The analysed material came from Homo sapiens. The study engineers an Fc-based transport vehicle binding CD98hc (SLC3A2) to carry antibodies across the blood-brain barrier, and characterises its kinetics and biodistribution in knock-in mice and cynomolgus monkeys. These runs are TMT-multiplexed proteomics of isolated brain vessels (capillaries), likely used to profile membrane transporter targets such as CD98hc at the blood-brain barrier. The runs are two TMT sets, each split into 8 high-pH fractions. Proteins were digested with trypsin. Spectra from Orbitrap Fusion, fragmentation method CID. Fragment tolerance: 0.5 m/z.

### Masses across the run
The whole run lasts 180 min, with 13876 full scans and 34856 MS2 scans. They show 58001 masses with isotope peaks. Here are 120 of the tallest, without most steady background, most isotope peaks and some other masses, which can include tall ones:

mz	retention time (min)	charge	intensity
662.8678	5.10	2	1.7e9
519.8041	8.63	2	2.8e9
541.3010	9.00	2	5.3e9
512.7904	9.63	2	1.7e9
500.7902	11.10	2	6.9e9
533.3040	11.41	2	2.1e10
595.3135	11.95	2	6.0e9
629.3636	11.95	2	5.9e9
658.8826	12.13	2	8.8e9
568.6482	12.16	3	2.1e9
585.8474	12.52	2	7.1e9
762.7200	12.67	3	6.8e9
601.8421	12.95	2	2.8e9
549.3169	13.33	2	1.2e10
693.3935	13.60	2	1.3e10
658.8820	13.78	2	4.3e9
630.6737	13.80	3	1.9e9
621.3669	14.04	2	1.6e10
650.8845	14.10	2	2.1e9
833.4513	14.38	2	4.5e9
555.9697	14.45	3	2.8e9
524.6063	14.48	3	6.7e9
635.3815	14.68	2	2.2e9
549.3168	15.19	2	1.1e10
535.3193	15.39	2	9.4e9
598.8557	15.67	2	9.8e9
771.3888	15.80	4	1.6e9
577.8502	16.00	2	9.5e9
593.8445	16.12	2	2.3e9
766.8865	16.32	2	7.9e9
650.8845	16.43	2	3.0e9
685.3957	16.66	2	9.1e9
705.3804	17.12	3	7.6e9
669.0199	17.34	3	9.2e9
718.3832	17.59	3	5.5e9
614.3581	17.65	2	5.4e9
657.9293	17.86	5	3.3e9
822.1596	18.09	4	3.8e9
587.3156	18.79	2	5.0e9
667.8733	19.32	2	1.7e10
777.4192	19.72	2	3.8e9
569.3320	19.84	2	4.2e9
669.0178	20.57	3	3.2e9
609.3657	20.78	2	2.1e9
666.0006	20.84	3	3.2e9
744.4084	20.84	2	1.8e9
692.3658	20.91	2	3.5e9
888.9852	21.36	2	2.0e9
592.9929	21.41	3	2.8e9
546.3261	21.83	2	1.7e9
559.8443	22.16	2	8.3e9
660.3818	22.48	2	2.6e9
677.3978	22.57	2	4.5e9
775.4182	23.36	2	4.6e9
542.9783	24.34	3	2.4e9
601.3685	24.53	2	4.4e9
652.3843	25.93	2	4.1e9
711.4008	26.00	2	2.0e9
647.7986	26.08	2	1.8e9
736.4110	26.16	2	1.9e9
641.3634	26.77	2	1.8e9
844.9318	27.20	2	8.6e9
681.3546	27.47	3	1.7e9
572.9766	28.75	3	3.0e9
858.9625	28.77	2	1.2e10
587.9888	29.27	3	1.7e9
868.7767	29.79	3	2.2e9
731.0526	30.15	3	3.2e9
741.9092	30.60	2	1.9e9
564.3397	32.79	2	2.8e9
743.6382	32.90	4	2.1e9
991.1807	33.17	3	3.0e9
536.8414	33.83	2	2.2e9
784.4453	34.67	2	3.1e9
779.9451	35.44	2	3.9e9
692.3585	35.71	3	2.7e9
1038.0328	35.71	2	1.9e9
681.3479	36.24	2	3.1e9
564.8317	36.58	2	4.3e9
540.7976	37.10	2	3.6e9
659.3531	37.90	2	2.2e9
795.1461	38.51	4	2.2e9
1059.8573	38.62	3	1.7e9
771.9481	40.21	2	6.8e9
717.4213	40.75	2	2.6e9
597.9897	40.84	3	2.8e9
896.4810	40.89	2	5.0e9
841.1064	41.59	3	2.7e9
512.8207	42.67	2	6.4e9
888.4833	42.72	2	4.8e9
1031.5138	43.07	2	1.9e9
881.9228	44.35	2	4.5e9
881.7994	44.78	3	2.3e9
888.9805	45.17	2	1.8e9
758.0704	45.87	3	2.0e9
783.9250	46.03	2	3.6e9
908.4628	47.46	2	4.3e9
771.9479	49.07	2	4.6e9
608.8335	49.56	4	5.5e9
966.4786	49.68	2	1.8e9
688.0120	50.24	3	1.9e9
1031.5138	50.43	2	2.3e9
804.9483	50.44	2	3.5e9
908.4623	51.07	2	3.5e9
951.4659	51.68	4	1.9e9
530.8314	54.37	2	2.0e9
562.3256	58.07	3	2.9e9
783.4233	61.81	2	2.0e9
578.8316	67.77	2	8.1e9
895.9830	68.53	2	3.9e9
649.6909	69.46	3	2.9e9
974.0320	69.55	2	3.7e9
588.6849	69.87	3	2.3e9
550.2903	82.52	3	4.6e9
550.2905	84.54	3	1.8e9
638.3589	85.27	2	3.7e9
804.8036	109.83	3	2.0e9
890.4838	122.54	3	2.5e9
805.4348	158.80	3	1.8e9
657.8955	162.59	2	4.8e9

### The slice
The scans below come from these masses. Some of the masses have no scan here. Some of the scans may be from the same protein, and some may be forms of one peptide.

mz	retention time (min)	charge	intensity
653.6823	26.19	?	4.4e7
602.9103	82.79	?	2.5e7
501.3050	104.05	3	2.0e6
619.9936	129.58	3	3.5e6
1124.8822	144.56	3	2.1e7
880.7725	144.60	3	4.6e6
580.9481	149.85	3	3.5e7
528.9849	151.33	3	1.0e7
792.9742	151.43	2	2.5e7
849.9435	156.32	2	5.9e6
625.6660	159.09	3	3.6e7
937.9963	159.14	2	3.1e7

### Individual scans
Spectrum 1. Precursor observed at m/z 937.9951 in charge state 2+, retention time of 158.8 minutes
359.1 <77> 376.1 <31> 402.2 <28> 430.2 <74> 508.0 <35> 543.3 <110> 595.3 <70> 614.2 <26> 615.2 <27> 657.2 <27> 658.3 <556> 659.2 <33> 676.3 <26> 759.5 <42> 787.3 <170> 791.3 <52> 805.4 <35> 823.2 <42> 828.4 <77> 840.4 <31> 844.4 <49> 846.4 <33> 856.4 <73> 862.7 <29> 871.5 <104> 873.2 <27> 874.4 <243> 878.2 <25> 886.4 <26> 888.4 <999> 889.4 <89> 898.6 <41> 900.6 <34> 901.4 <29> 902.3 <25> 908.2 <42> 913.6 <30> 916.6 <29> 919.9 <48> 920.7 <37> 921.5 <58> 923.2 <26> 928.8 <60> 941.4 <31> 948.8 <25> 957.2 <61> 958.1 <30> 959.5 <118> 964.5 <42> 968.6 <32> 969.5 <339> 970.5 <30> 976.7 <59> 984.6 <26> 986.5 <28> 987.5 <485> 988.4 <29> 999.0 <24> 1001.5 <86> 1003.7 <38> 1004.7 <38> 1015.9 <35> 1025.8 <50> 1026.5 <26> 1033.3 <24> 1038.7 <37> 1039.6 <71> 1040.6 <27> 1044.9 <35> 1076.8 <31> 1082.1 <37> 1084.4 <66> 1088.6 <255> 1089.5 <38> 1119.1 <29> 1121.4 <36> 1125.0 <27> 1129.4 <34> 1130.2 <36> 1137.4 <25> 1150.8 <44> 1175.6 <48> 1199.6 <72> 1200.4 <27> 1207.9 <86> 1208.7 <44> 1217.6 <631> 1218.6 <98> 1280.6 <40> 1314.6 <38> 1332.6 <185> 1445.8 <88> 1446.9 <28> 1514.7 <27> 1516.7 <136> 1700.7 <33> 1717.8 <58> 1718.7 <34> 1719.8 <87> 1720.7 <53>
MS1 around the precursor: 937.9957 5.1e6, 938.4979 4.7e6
Peak labels: [(595.3, "y_4"), (791.3, "y_6 +PV"), (888.4, "y_7 +P"), (1001.5, "y_8 +I"), (1088.6, "y_9 +S"), (1217.6, "y_10 +E"), (1332.6, "y_11 +D"), (1445.8, "y_12 +L"), (1516.7, "y_13 +A"), (359.1, "b_1 +[+229.1629]-E"), (430.2, "b_2 +A"), (543.3, "b_3 +L"), (658.3, "b_4 +D"), (787.3, "b_5 +E"), (874.4, "b_6 +S"), (987.5, "b_7 +I"), (1280.6, "b_10 +PPV"), (1514.7, "b_12 +SF"), (676.3, "y_5-H2O"), (871.5, "y_7-NH3"), (1199.6, "y_10-H2O"), (1314.6, "y_11-H2O"), (856.4, "b_6-H2O"), (969.5, "b_7-H2O"), (402.2, "a_2"), (846.4, "a_6"), (959.5, "a_7"), (659.2, "b_4 13C"), (889.4, "y_7 13C"), (970.5, "b_7-H2O 13C"), (988.4, "b_7 13C"), (1089.5, "y_9 13C"), (1218.6, "y_10 13C"), (1446.9, "y_12 13C")]
Peptide: [+229.1629]-EALDESIPPVSFWR (0.99)
Protein: ATP-dependent translocase ABCB1 (ABCB1, P08183)

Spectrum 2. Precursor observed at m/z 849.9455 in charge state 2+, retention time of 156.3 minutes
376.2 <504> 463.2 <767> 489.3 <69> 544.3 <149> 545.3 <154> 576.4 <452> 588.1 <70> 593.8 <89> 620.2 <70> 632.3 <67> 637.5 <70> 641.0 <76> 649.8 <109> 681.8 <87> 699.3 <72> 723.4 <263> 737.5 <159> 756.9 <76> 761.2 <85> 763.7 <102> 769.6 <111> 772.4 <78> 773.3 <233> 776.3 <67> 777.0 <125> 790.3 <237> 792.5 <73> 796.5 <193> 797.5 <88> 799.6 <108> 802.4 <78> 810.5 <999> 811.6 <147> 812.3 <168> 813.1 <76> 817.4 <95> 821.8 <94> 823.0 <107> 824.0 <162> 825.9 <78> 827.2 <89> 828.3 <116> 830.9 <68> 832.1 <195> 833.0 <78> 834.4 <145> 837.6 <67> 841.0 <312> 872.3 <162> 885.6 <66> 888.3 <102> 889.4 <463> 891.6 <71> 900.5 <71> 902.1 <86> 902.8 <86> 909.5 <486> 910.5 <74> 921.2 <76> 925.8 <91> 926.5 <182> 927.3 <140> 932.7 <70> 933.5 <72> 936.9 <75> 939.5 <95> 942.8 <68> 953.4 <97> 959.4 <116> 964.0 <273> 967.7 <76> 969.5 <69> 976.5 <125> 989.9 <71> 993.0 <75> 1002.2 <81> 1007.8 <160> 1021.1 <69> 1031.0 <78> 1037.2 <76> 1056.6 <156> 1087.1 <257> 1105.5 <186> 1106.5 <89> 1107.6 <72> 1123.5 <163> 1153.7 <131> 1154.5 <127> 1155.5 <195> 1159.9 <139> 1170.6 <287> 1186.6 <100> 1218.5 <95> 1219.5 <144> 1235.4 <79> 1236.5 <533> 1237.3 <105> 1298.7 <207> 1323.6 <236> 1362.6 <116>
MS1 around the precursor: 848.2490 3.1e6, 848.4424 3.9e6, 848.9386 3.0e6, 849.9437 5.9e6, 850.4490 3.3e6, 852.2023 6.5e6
Peak labels: [(376.2, "y_1 +K[+229.1629]"), (463.2, "y_2 +S"), (576.4, "y_3 +I"), (723.4, "y_4 +F"), (810.5, "y_5 +S"), (909.5, "y_6 +V"), (1056.6, "y_7 +F"), (1170.6, "y_8 +N"), (1298.7, "y_9 +Q"), (649.8, "y_9 2+"), (699.3, "y_10 2+ +V"), (756.9, "y_11 2+ +D"), (790.3, "b_7"), (889.4, "b_8 +V"), (976.5, "b_9 +S"), (1123.5, "b_10 +F"), (1236.5, "b_11 +I"), (1323.6, "b_12 +S"), (891.6, "y_6-H2O"), (772.4, "b_7-H2O"), (773.3, "b_7-NH3"), (872.3, "b_8-NH3"), (959.4, "b_9-NH3"), (1105.5, "b_10-H2O"), (1218.5, "b_11-H2O"), (1219.5, "b_11-NH3"), (841.0, "prec-H2O 2+"), (811.6, "y_5 13C"), (910.5, "y_6 13C"), (1106.5, "b_10-H2O 13C"), (1237.3, "b_11 13C")]
Peptide: DADVQNFVSFISK[+229.1629] (0.99)
Protein: Enoyl-CoA delta isomerase 1, mitochondrial (ECI1, P42126)

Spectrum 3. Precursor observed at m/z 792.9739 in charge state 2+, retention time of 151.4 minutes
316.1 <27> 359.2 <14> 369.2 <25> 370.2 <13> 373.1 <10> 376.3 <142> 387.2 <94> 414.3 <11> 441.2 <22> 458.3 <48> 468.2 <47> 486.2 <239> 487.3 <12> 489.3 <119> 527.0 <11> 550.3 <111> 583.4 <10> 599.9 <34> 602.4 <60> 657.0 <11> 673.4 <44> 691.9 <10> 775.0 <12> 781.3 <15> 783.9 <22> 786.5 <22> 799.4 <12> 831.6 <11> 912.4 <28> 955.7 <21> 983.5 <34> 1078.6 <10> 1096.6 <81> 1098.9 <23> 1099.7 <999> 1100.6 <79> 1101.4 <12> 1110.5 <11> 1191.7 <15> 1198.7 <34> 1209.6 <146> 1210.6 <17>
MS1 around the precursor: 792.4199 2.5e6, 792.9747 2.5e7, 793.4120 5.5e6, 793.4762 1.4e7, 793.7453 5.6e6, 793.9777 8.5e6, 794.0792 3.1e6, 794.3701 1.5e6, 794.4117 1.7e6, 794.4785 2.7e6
Peak labels: [(376.3, "y_1 +K[+229.1629]"), (489.3, "y_2 +L"), (602.4, "y_3 +L"), (673.4, "y_4 +A"), (786.5, "y_5 +L"), (1099.7, "y_8 +PSE"), (550.3, "y_8 2+"), (1198.7, "y_9 +V"), (599.9, "y_9 2+"), (316.1, "b_3 +SDL"), (387.2, "b_4 +A"), (486.2, "b_5 +V"), (912.4, "b_9"), (983.5, "b_10 +A"), (1096.6, "b_11 +L"), (1209.6, "b_12 +L"), (369.2, "b_4-H2O"), (468.2, "b_5-H2O"), (1078.6, "b_11-H2O"), (1191.7, "b_12-H2O"), (783.9, "prec-H2O 2+"), (487.3, "b_5 13C"), (1100.6, "y_8 13C"), (1210.6, "b_12 13C")]
Peptide: SDLAVPSELALLK[+229.1629] (0.99)
Protein: Galectin-3-binding protein (LGALS3BP, Q08380)

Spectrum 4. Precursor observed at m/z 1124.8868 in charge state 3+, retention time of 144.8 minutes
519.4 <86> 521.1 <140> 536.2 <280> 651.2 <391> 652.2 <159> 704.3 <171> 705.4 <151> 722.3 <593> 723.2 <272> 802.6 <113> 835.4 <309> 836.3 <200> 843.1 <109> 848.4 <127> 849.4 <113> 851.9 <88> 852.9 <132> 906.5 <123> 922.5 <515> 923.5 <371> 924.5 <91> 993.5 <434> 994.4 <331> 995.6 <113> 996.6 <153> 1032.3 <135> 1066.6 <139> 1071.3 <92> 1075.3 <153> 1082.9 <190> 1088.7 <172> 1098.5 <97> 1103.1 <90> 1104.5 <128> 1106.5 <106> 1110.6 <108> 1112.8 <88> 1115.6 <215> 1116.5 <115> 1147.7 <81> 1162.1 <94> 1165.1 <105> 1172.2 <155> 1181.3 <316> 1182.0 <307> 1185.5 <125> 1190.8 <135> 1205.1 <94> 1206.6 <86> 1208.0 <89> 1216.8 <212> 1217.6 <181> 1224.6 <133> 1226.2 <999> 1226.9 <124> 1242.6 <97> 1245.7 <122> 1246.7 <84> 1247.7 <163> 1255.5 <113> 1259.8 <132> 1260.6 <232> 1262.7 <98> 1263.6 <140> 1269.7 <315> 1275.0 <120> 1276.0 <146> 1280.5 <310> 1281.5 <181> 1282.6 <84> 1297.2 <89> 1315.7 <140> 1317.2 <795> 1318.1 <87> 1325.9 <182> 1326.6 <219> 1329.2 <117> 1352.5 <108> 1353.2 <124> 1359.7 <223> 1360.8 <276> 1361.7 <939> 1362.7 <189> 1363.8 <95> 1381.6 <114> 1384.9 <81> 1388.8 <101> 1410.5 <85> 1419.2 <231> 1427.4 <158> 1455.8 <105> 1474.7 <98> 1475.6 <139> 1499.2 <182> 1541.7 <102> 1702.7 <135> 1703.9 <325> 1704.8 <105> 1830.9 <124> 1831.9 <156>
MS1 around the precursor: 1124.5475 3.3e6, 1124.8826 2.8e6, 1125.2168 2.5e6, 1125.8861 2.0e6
Peak labels: [(536.2, "y_2 +C[+57.0215]K[+229.1629]"), (651.2, "y_3 +D"), (722.3, "y_4 +A"), (835.4, "y_5 +L"), (922.5, "y_6 +S"), (993.5, "y_7 +A"), (1280.5, "y_10 +GTE"), (1381.6, "y_11 +T"), (1541.7, "y_12 +C[+57.0215]"), (1185.5, "y_19 2+"), (1262.7, "y_21 2+ +GP"), (906.5, "b_8"), (1475.6, "b_13"), (1703.9, "b_15 +EV"), (852.9, "b_15 2+"), (1831.9, "b_16 +Q"), (996.6, "b_17 2+ +C[+57.0215]"), (1190.8, "b_21 2+"), (1226.2, "b_22 2+ +A"), (1269.7, "b_23 2+ +S"), (1361.7, "b_25 2+ +LA"), (1499.2, "b_27 2+ +DC[+57.0215]"), (704.3, "y_4-H2O"), (1104.5, "y_8-H2O"), (1263.6, "y_10-NH3"), (1098.5, "b_10-H2O"), (1066.6, "b_19-H2O 2+"), (1317.2, "b_24-H2O 2+"), (652.2, "y_3 13C"), (723.2, "y_4 13C"), (836.3, "y_5 13C"), (923.5, "y_6 13C"), (994.4, "y_7 13C"), (1281.5, "y_10 13C"), (1704.8, "b_15 13C")]
Peptide: [+229.1629]-AAFGQ[+0.9840]GSGPIMLDEVQC[+57.0215]TGTEASLADC[+57.0215]K[+229.1629] (0.65) or [+229.1629]-AAFGQGSGPIMLDEVQ[+0.9840]C[+57.0215]TGTEASLADC[+57.0215]K[+229.1629] (0.15) or something else (0.20)
Protein: Galectin-3-binding protein (LGALS3BP, Q08380), if the peptide is right

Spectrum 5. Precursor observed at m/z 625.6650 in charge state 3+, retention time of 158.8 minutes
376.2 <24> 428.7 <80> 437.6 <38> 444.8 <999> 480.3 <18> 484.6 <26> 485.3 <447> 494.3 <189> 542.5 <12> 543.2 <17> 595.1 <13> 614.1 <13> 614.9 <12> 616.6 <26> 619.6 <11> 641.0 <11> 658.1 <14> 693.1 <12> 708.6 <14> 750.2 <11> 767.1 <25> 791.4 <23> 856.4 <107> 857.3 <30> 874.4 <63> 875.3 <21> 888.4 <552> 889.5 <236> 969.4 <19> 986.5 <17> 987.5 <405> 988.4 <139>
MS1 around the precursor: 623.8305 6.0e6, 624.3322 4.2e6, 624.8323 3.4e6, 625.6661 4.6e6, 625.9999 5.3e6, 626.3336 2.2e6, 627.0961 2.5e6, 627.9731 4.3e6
The same neutral mass as scan 1, at another charge and at about the same time. Shared peaks include that scan's b_6, b_7, y_6 and y_7.
Peak labels: [(791.4, "y_6"), (888.4, "y_7 +P"), (444.8, "y_7 2+"), (874.4, "b_6"), (987.5, "b_7 +I"), (494.3, "b_7 2+"), (856.4, "b_6-H2O"), (485.3, "b_7-H2O 2+"), (857.3, "b_6-H2O 13C"), (875.3, "b_6 13C"), (889.5, "y_7 13C"), (988.4, "b_7 13C")]
Peptide: [+229.1629]-EALDESIPPVSFWR (0.90)
Protein: ATP-dependent translocase ABCB1 (ABCB1, P08183)

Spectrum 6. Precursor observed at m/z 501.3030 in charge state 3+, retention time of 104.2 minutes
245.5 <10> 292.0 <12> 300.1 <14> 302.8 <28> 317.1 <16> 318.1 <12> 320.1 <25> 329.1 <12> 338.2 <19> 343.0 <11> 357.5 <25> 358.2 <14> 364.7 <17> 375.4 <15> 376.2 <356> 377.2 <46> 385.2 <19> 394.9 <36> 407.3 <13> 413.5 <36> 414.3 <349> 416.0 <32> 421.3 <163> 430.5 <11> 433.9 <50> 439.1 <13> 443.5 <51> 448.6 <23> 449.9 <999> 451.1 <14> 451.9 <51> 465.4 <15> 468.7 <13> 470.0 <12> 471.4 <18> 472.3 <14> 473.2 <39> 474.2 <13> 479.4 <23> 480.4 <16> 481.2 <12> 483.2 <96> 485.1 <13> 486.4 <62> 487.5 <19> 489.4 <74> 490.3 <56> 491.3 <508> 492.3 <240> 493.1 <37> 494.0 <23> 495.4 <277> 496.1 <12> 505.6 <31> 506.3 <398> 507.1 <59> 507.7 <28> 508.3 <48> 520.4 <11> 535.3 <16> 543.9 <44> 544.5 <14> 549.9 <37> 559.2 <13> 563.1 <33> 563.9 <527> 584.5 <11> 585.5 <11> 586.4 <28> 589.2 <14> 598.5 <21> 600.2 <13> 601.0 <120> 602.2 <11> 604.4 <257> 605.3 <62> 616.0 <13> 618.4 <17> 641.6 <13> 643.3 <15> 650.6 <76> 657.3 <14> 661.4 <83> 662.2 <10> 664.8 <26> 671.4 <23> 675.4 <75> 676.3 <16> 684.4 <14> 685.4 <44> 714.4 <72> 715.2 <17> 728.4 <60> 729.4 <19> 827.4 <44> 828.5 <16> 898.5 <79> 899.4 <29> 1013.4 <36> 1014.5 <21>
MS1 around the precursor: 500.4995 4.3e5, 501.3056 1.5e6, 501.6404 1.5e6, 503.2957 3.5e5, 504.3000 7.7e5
Peak labels: [(376.2, "y_1 +K[+229.1629]"), (489.4, "y_2 +L"), (604.4, "y_3 +D"), (661.4, "y_4 +G"), (671.4, "b_4"), (728.4, "b_5 +G"), (421.3, "b_6 2+ +L"), (898.5, "b_7 +G"), (449.9, "b_7 2+"), (1013.4, "b_8 +D"), (563.9, "b_9 2+ +L"), (586.4, "y_3-H2O"), (495.4, "prec-H2O 3+"), (377.2, "y_1 13C"), (605.3, "y_3 13C"), (662.2, "y_4 13C"), (729.4, "b_5 13C"), (899.4, "b_7 13C"), (1014.5, "b_8 13C")]
Peptide: [+229.1629]-QALEGLGDLK[+229.1629] (0.85) or [+229.1629]-HM[+15.9949]SLLADLK[+229.1629] (0.10)
Protein: Histidine--tRNA ligase, cytoplasmic (HARS1, P12081) (or a close relative)

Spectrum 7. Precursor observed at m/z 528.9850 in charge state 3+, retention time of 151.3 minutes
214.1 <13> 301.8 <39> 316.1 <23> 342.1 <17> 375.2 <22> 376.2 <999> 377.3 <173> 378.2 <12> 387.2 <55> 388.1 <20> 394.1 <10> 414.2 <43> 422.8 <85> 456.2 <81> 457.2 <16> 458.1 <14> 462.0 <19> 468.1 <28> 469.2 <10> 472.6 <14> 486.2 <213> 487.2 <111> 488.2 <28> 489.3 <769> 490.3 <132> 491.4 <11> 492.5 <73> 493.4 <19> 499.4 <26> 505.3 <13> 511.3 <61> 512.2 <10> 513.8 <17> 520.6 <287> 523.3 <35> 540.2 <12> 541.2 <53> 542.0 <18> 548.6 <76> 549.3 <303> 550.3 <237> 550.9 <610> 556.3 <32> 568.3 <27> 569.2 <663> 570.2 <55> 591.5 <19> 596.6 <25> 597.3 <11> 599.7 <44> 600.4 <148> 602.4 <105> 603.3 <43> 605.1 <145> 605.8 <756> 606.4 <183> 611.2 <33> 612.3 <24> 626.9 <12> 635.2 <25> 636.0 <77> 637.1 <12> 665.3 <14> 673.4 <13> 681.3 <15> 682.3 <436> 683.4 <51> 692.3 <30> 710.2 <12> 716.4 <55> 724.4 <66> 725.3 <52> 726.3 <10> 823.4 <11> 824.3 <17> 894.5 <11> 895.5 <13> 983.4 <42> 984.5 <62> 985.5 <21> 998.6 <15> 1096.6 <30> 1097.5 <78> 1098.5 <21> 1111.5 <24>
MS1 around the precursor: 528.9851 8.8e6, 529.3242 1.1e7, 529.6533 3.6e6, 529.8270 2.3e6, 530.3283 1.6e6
Same neutral mass as scan 3, in a different charge state and at about the same time. Recurring here: that scan's b_3, b_4, b_5, b_10, b_11, y_1, y_2 and y_3.
Peak labels: [(376.2, "y_1 +K[+229.1629]"), (489.3, "y_2 +L"), (602.4, "y_3 +L"), (301.8, "y_3 2+"), (316.1, "b_3 +SDL"), (387.2, "b_4 +A"), (486.2, "b_5 +V"), (983.4, "b_10"), (1096.6, "b_11 +L"), (605.8, "b_12 2+ +L"), (468.1, "b_5-H2O"), (377.3, "y_1 13C"), (388.1, "b_4 13C"), (469.2, "b_5-H2O 13C"), (490.3, "y_2 13C"), (603.3, "y_3 13C")]
Peptide: SDLAVPSELALLK[+229.1629] (0.99)
Protein: Galectin-3-binding protein (LGALS3BP, Q08380)

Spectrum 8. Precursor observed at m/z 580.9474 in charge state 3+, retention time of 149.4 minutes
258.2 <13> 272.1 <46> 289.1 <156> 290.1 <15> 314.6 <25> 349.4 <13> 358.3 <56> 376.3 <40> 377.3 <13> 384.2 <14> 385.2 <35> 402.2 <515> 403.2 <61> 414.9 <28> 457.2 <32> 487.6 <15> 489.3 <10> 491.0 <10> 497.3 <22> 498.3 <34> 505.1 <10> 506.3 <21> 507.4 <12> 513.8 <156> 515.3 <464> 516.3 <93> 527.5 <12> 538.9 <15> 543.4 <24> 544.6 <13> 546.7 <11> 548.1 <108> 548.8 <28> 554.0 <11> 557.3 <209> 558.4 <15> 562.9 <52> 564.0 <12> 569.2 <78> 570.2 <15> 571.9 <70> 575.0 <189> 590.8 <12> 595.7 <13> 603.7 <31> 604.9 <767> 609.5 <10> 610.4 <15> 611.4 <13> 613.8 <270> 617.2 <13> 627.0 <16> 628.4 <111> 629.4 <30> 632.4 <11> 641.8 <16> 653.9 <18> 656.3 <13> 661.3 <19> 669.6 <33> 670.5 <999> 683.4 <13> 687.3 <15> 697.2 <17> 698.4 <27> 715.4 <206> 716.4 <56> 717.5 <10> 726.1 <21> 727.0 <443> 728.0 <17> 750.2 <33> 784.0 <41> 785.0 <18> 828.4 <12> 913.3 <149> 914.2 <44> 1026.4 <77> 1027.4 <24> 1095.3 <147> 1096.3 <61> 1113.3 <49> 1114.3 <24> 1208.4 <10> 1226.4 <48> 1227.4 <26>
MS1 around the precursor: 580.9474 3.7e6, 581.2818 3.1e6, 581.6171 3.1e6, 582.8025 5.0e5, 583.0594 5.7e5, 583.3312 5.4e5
Peak labels: [(414.9, "y_6 2+"), (1226.4, "y_10"), (613.8, "y_10 2+"), (515.3, "b_3 +[+229.1629]-GLD"), (913.3, "b_7"), (457.2, "b_7 2+"), (784.0, "b_12 2+"), (604.9, "y_10-H2O 2+"), (575.0, "prec-H2O 3+"), (516.3, "b_3 13C"), (914.2, "b_7 13C")]
Peptide: [+229.1629]-GLDHSSSWQDHSR (0.85) or something else (0.15)
Protein: Centrosomal protein of 128 kDa (CEP128, Q6ZU80)

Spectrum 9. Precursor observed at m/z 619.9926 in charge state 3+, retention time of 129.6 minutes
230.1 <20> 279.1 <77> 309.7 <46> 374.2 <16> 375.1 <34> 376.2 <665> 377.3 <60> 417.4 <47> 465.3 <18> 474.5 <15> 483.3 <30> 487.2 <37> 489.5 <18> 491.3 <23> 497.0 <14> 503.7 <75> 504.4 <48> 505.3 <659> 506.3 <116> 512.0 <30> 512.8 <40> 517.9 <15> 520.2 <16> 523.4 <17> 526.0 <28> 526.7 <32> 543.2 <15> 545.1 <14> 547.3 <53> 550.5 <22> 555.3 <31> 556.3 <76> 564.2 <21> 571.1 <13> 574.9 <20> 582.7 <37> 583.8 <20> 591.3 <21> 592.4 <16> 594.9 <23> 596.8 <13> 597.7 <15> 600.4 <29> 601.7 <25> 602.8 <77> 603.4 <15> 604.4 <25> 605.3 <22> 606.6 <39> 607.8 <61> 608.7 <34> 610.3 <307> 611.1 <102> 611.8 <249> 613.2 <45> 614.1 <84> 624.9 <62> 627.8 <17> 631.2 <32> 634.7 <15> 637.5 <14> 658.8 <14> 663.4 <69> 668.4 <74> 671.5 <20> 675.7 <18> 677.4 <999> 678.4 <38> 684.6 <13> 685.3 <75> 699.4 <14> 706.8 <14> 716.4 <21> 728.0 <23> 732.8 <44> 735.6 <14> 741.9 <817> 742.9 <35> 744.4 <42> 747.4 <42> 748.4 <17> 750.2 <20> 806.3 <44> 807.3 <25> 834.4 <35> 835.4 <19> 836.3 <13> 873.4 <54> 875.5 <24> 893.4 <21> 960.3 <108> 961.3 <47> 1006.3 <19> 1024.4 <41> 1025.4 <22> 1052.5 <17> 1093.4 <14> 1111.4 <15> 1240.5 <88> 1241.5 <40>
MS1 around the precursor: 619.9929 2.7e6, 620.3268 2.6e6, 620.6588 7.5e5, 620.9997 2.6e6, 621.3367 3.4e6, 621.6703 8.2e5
Peak labels: [(376.2, "y_1 +K[+229.1629]"), (505.3, "y_2 +E"), (747.4, "y_4 +EL"), (834.4, "y_5 +S"), (526.7, "y_7 2+ +SM"), (624.9, "y_9 2+ +PV"), (610.3, "b_5"), (806.3, "b_7 +PV"), (893.4, "b_8 +S"), (1024.4, "b_9 +M"), (512.8, "b_9 2+"), (556.3, "b_10 2+ +S"), (1240.5, "b_11 +E"), (677.4, "b_12 2+ +L"), (741.9, "b_13 2+ +E"), (600.4, "y_3-H2O"), (611.8, "b_11-H2O 2+"), (614.1, "prec-H2O 3+"), (377.3, "y_1 13C"), (506.3, "y_2 13C"), (748.4, "y_4 13C"), (807.3, "b_7 13C"), (835.4, "y_5 13C"), (1025.4, "b_9 13C"), (1241.5, "b_11 13C")]
Peptide: DHMLIPVSMSELEK[+229.1629] (0.99)
Protein: N(G),N(G)-dimethylarginine dimethylaminohydrolase 1 (DDAH1, O94760)

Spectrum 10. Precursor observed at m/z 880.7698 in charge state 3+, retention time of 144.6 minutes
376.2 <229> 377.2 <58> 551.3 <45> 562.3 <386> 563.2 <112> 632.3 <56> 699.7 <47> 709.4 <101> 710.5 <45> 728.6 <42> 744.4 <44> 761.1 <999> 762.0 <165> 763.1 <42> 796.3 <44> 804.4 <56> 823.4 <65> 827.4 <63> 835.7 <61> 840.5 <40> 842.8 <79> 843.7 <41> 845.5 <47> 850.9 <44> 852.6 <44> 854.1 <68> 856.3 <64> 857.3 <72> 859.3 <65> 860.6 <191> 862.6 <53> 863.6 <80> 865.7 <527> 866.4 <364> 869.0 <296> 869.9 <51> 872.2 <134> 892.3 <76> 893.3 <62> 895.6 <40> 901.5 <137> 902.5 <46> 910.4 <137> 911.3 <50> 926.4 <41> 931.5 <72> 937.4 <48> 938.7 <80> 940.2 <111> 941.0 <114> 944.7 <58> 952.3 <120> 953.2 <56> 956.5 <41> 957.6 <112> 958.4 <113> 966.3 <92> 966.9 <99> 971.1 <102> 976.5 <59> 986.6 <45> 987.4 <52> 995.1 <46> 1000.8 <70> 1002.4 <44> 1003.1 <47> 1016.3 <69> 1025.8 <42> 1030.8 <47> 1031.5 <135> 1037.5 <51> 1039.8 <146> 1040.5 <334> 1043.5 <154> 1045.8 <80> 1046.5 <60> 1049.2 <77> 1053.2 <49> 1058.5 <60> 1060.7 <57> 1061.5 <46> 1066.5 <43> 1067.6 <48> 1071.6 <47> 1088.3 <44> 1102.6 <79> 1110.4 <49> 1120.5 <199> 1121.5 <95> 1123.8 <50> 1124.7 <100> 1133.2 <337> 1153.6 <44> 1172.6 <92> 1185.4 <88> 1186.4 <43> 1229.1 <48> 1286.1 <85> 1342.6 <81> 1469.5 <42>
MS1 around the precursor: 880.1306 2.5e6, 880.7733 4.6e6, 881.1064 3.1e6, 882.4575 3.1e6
Peak labels: [(376.2, "y_1 +K[+229.1629]"), (562.3, "y_2 +W"), (709.4, "y_3 +F"), (937.4, "y_5 +DL"), (1066.5, "y_6 +E"), (1153.6, "y_7 +S"), (632.3, "b_3 +[+229.1629]-ESW"), (761.1, "b_4 +E"), (1071.6, "b_7 +PVN"), (1185.4, "b_8 +N"), (966.9, "b_16 2+"), (1039.8, "b_17 2+ +F"), (1133.2, "b_18 2+ +W"), (1043.5, "a_7"), (957.6, "b_6 or b_16-H2O 2+"), (377.2, "y_1 13C"), (563.2, "y_2 13C"), (710.5, "y_3 13C"), (762.0, "b_4 13C"), (1186.4, "b_8 13C")]
Peptide: [+229.1629]-ESWEPVNNGSGTSEDLFWK[+229.1629] (0.99)
Protein: a variant or close relative of Calcium-dependent secretion activator 1 (CADPS, Q9ULU8)

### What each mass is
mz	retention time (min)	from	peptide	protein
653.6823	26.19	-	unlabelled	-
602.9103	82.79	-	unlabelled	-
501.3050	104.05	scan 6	[+229.1629]-QALEGLGDLK[+229.1629]	HARS1 (or a close relative)
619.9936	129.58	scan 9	DHMLIPVSMSELEK[+229.1629]	DDAH1
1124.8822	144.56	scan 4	[+229.1629]-AAFGQ[+0.9840]GSGPIMLDEVQC[+57.0215]TGTEASLADC[+57.0215]K[+229.1629] (uncertain)	LGALS3BP, if the peptide is right
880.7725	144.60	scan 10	[+229.1629]-ESWEPVNNGSGTSEDLFWK[+229.1629]	a variant or close relative of CADPS
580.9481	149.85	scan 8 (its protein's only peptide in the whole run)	[+229.1629]-GLDHSSSWQDHSR	CEP128 (rests on one peptide)
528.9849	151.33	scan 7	SDLAVPSELALLK[+229.1629]	LGALS3BP
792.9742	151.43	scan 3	SDLAVPSELALLK[+229.1629]	LGALS3BP
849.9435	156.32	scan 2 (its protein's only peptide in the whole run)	DADVQNFVSFISK[+229.1629]	ECI1 (rests on one peptide)
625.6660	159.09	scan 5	[+229.1629]-EALDESIPPVSFWR	ABCB1
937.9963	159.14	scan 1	[+229.1629]-EALDESIPPVSFWR	ABCB1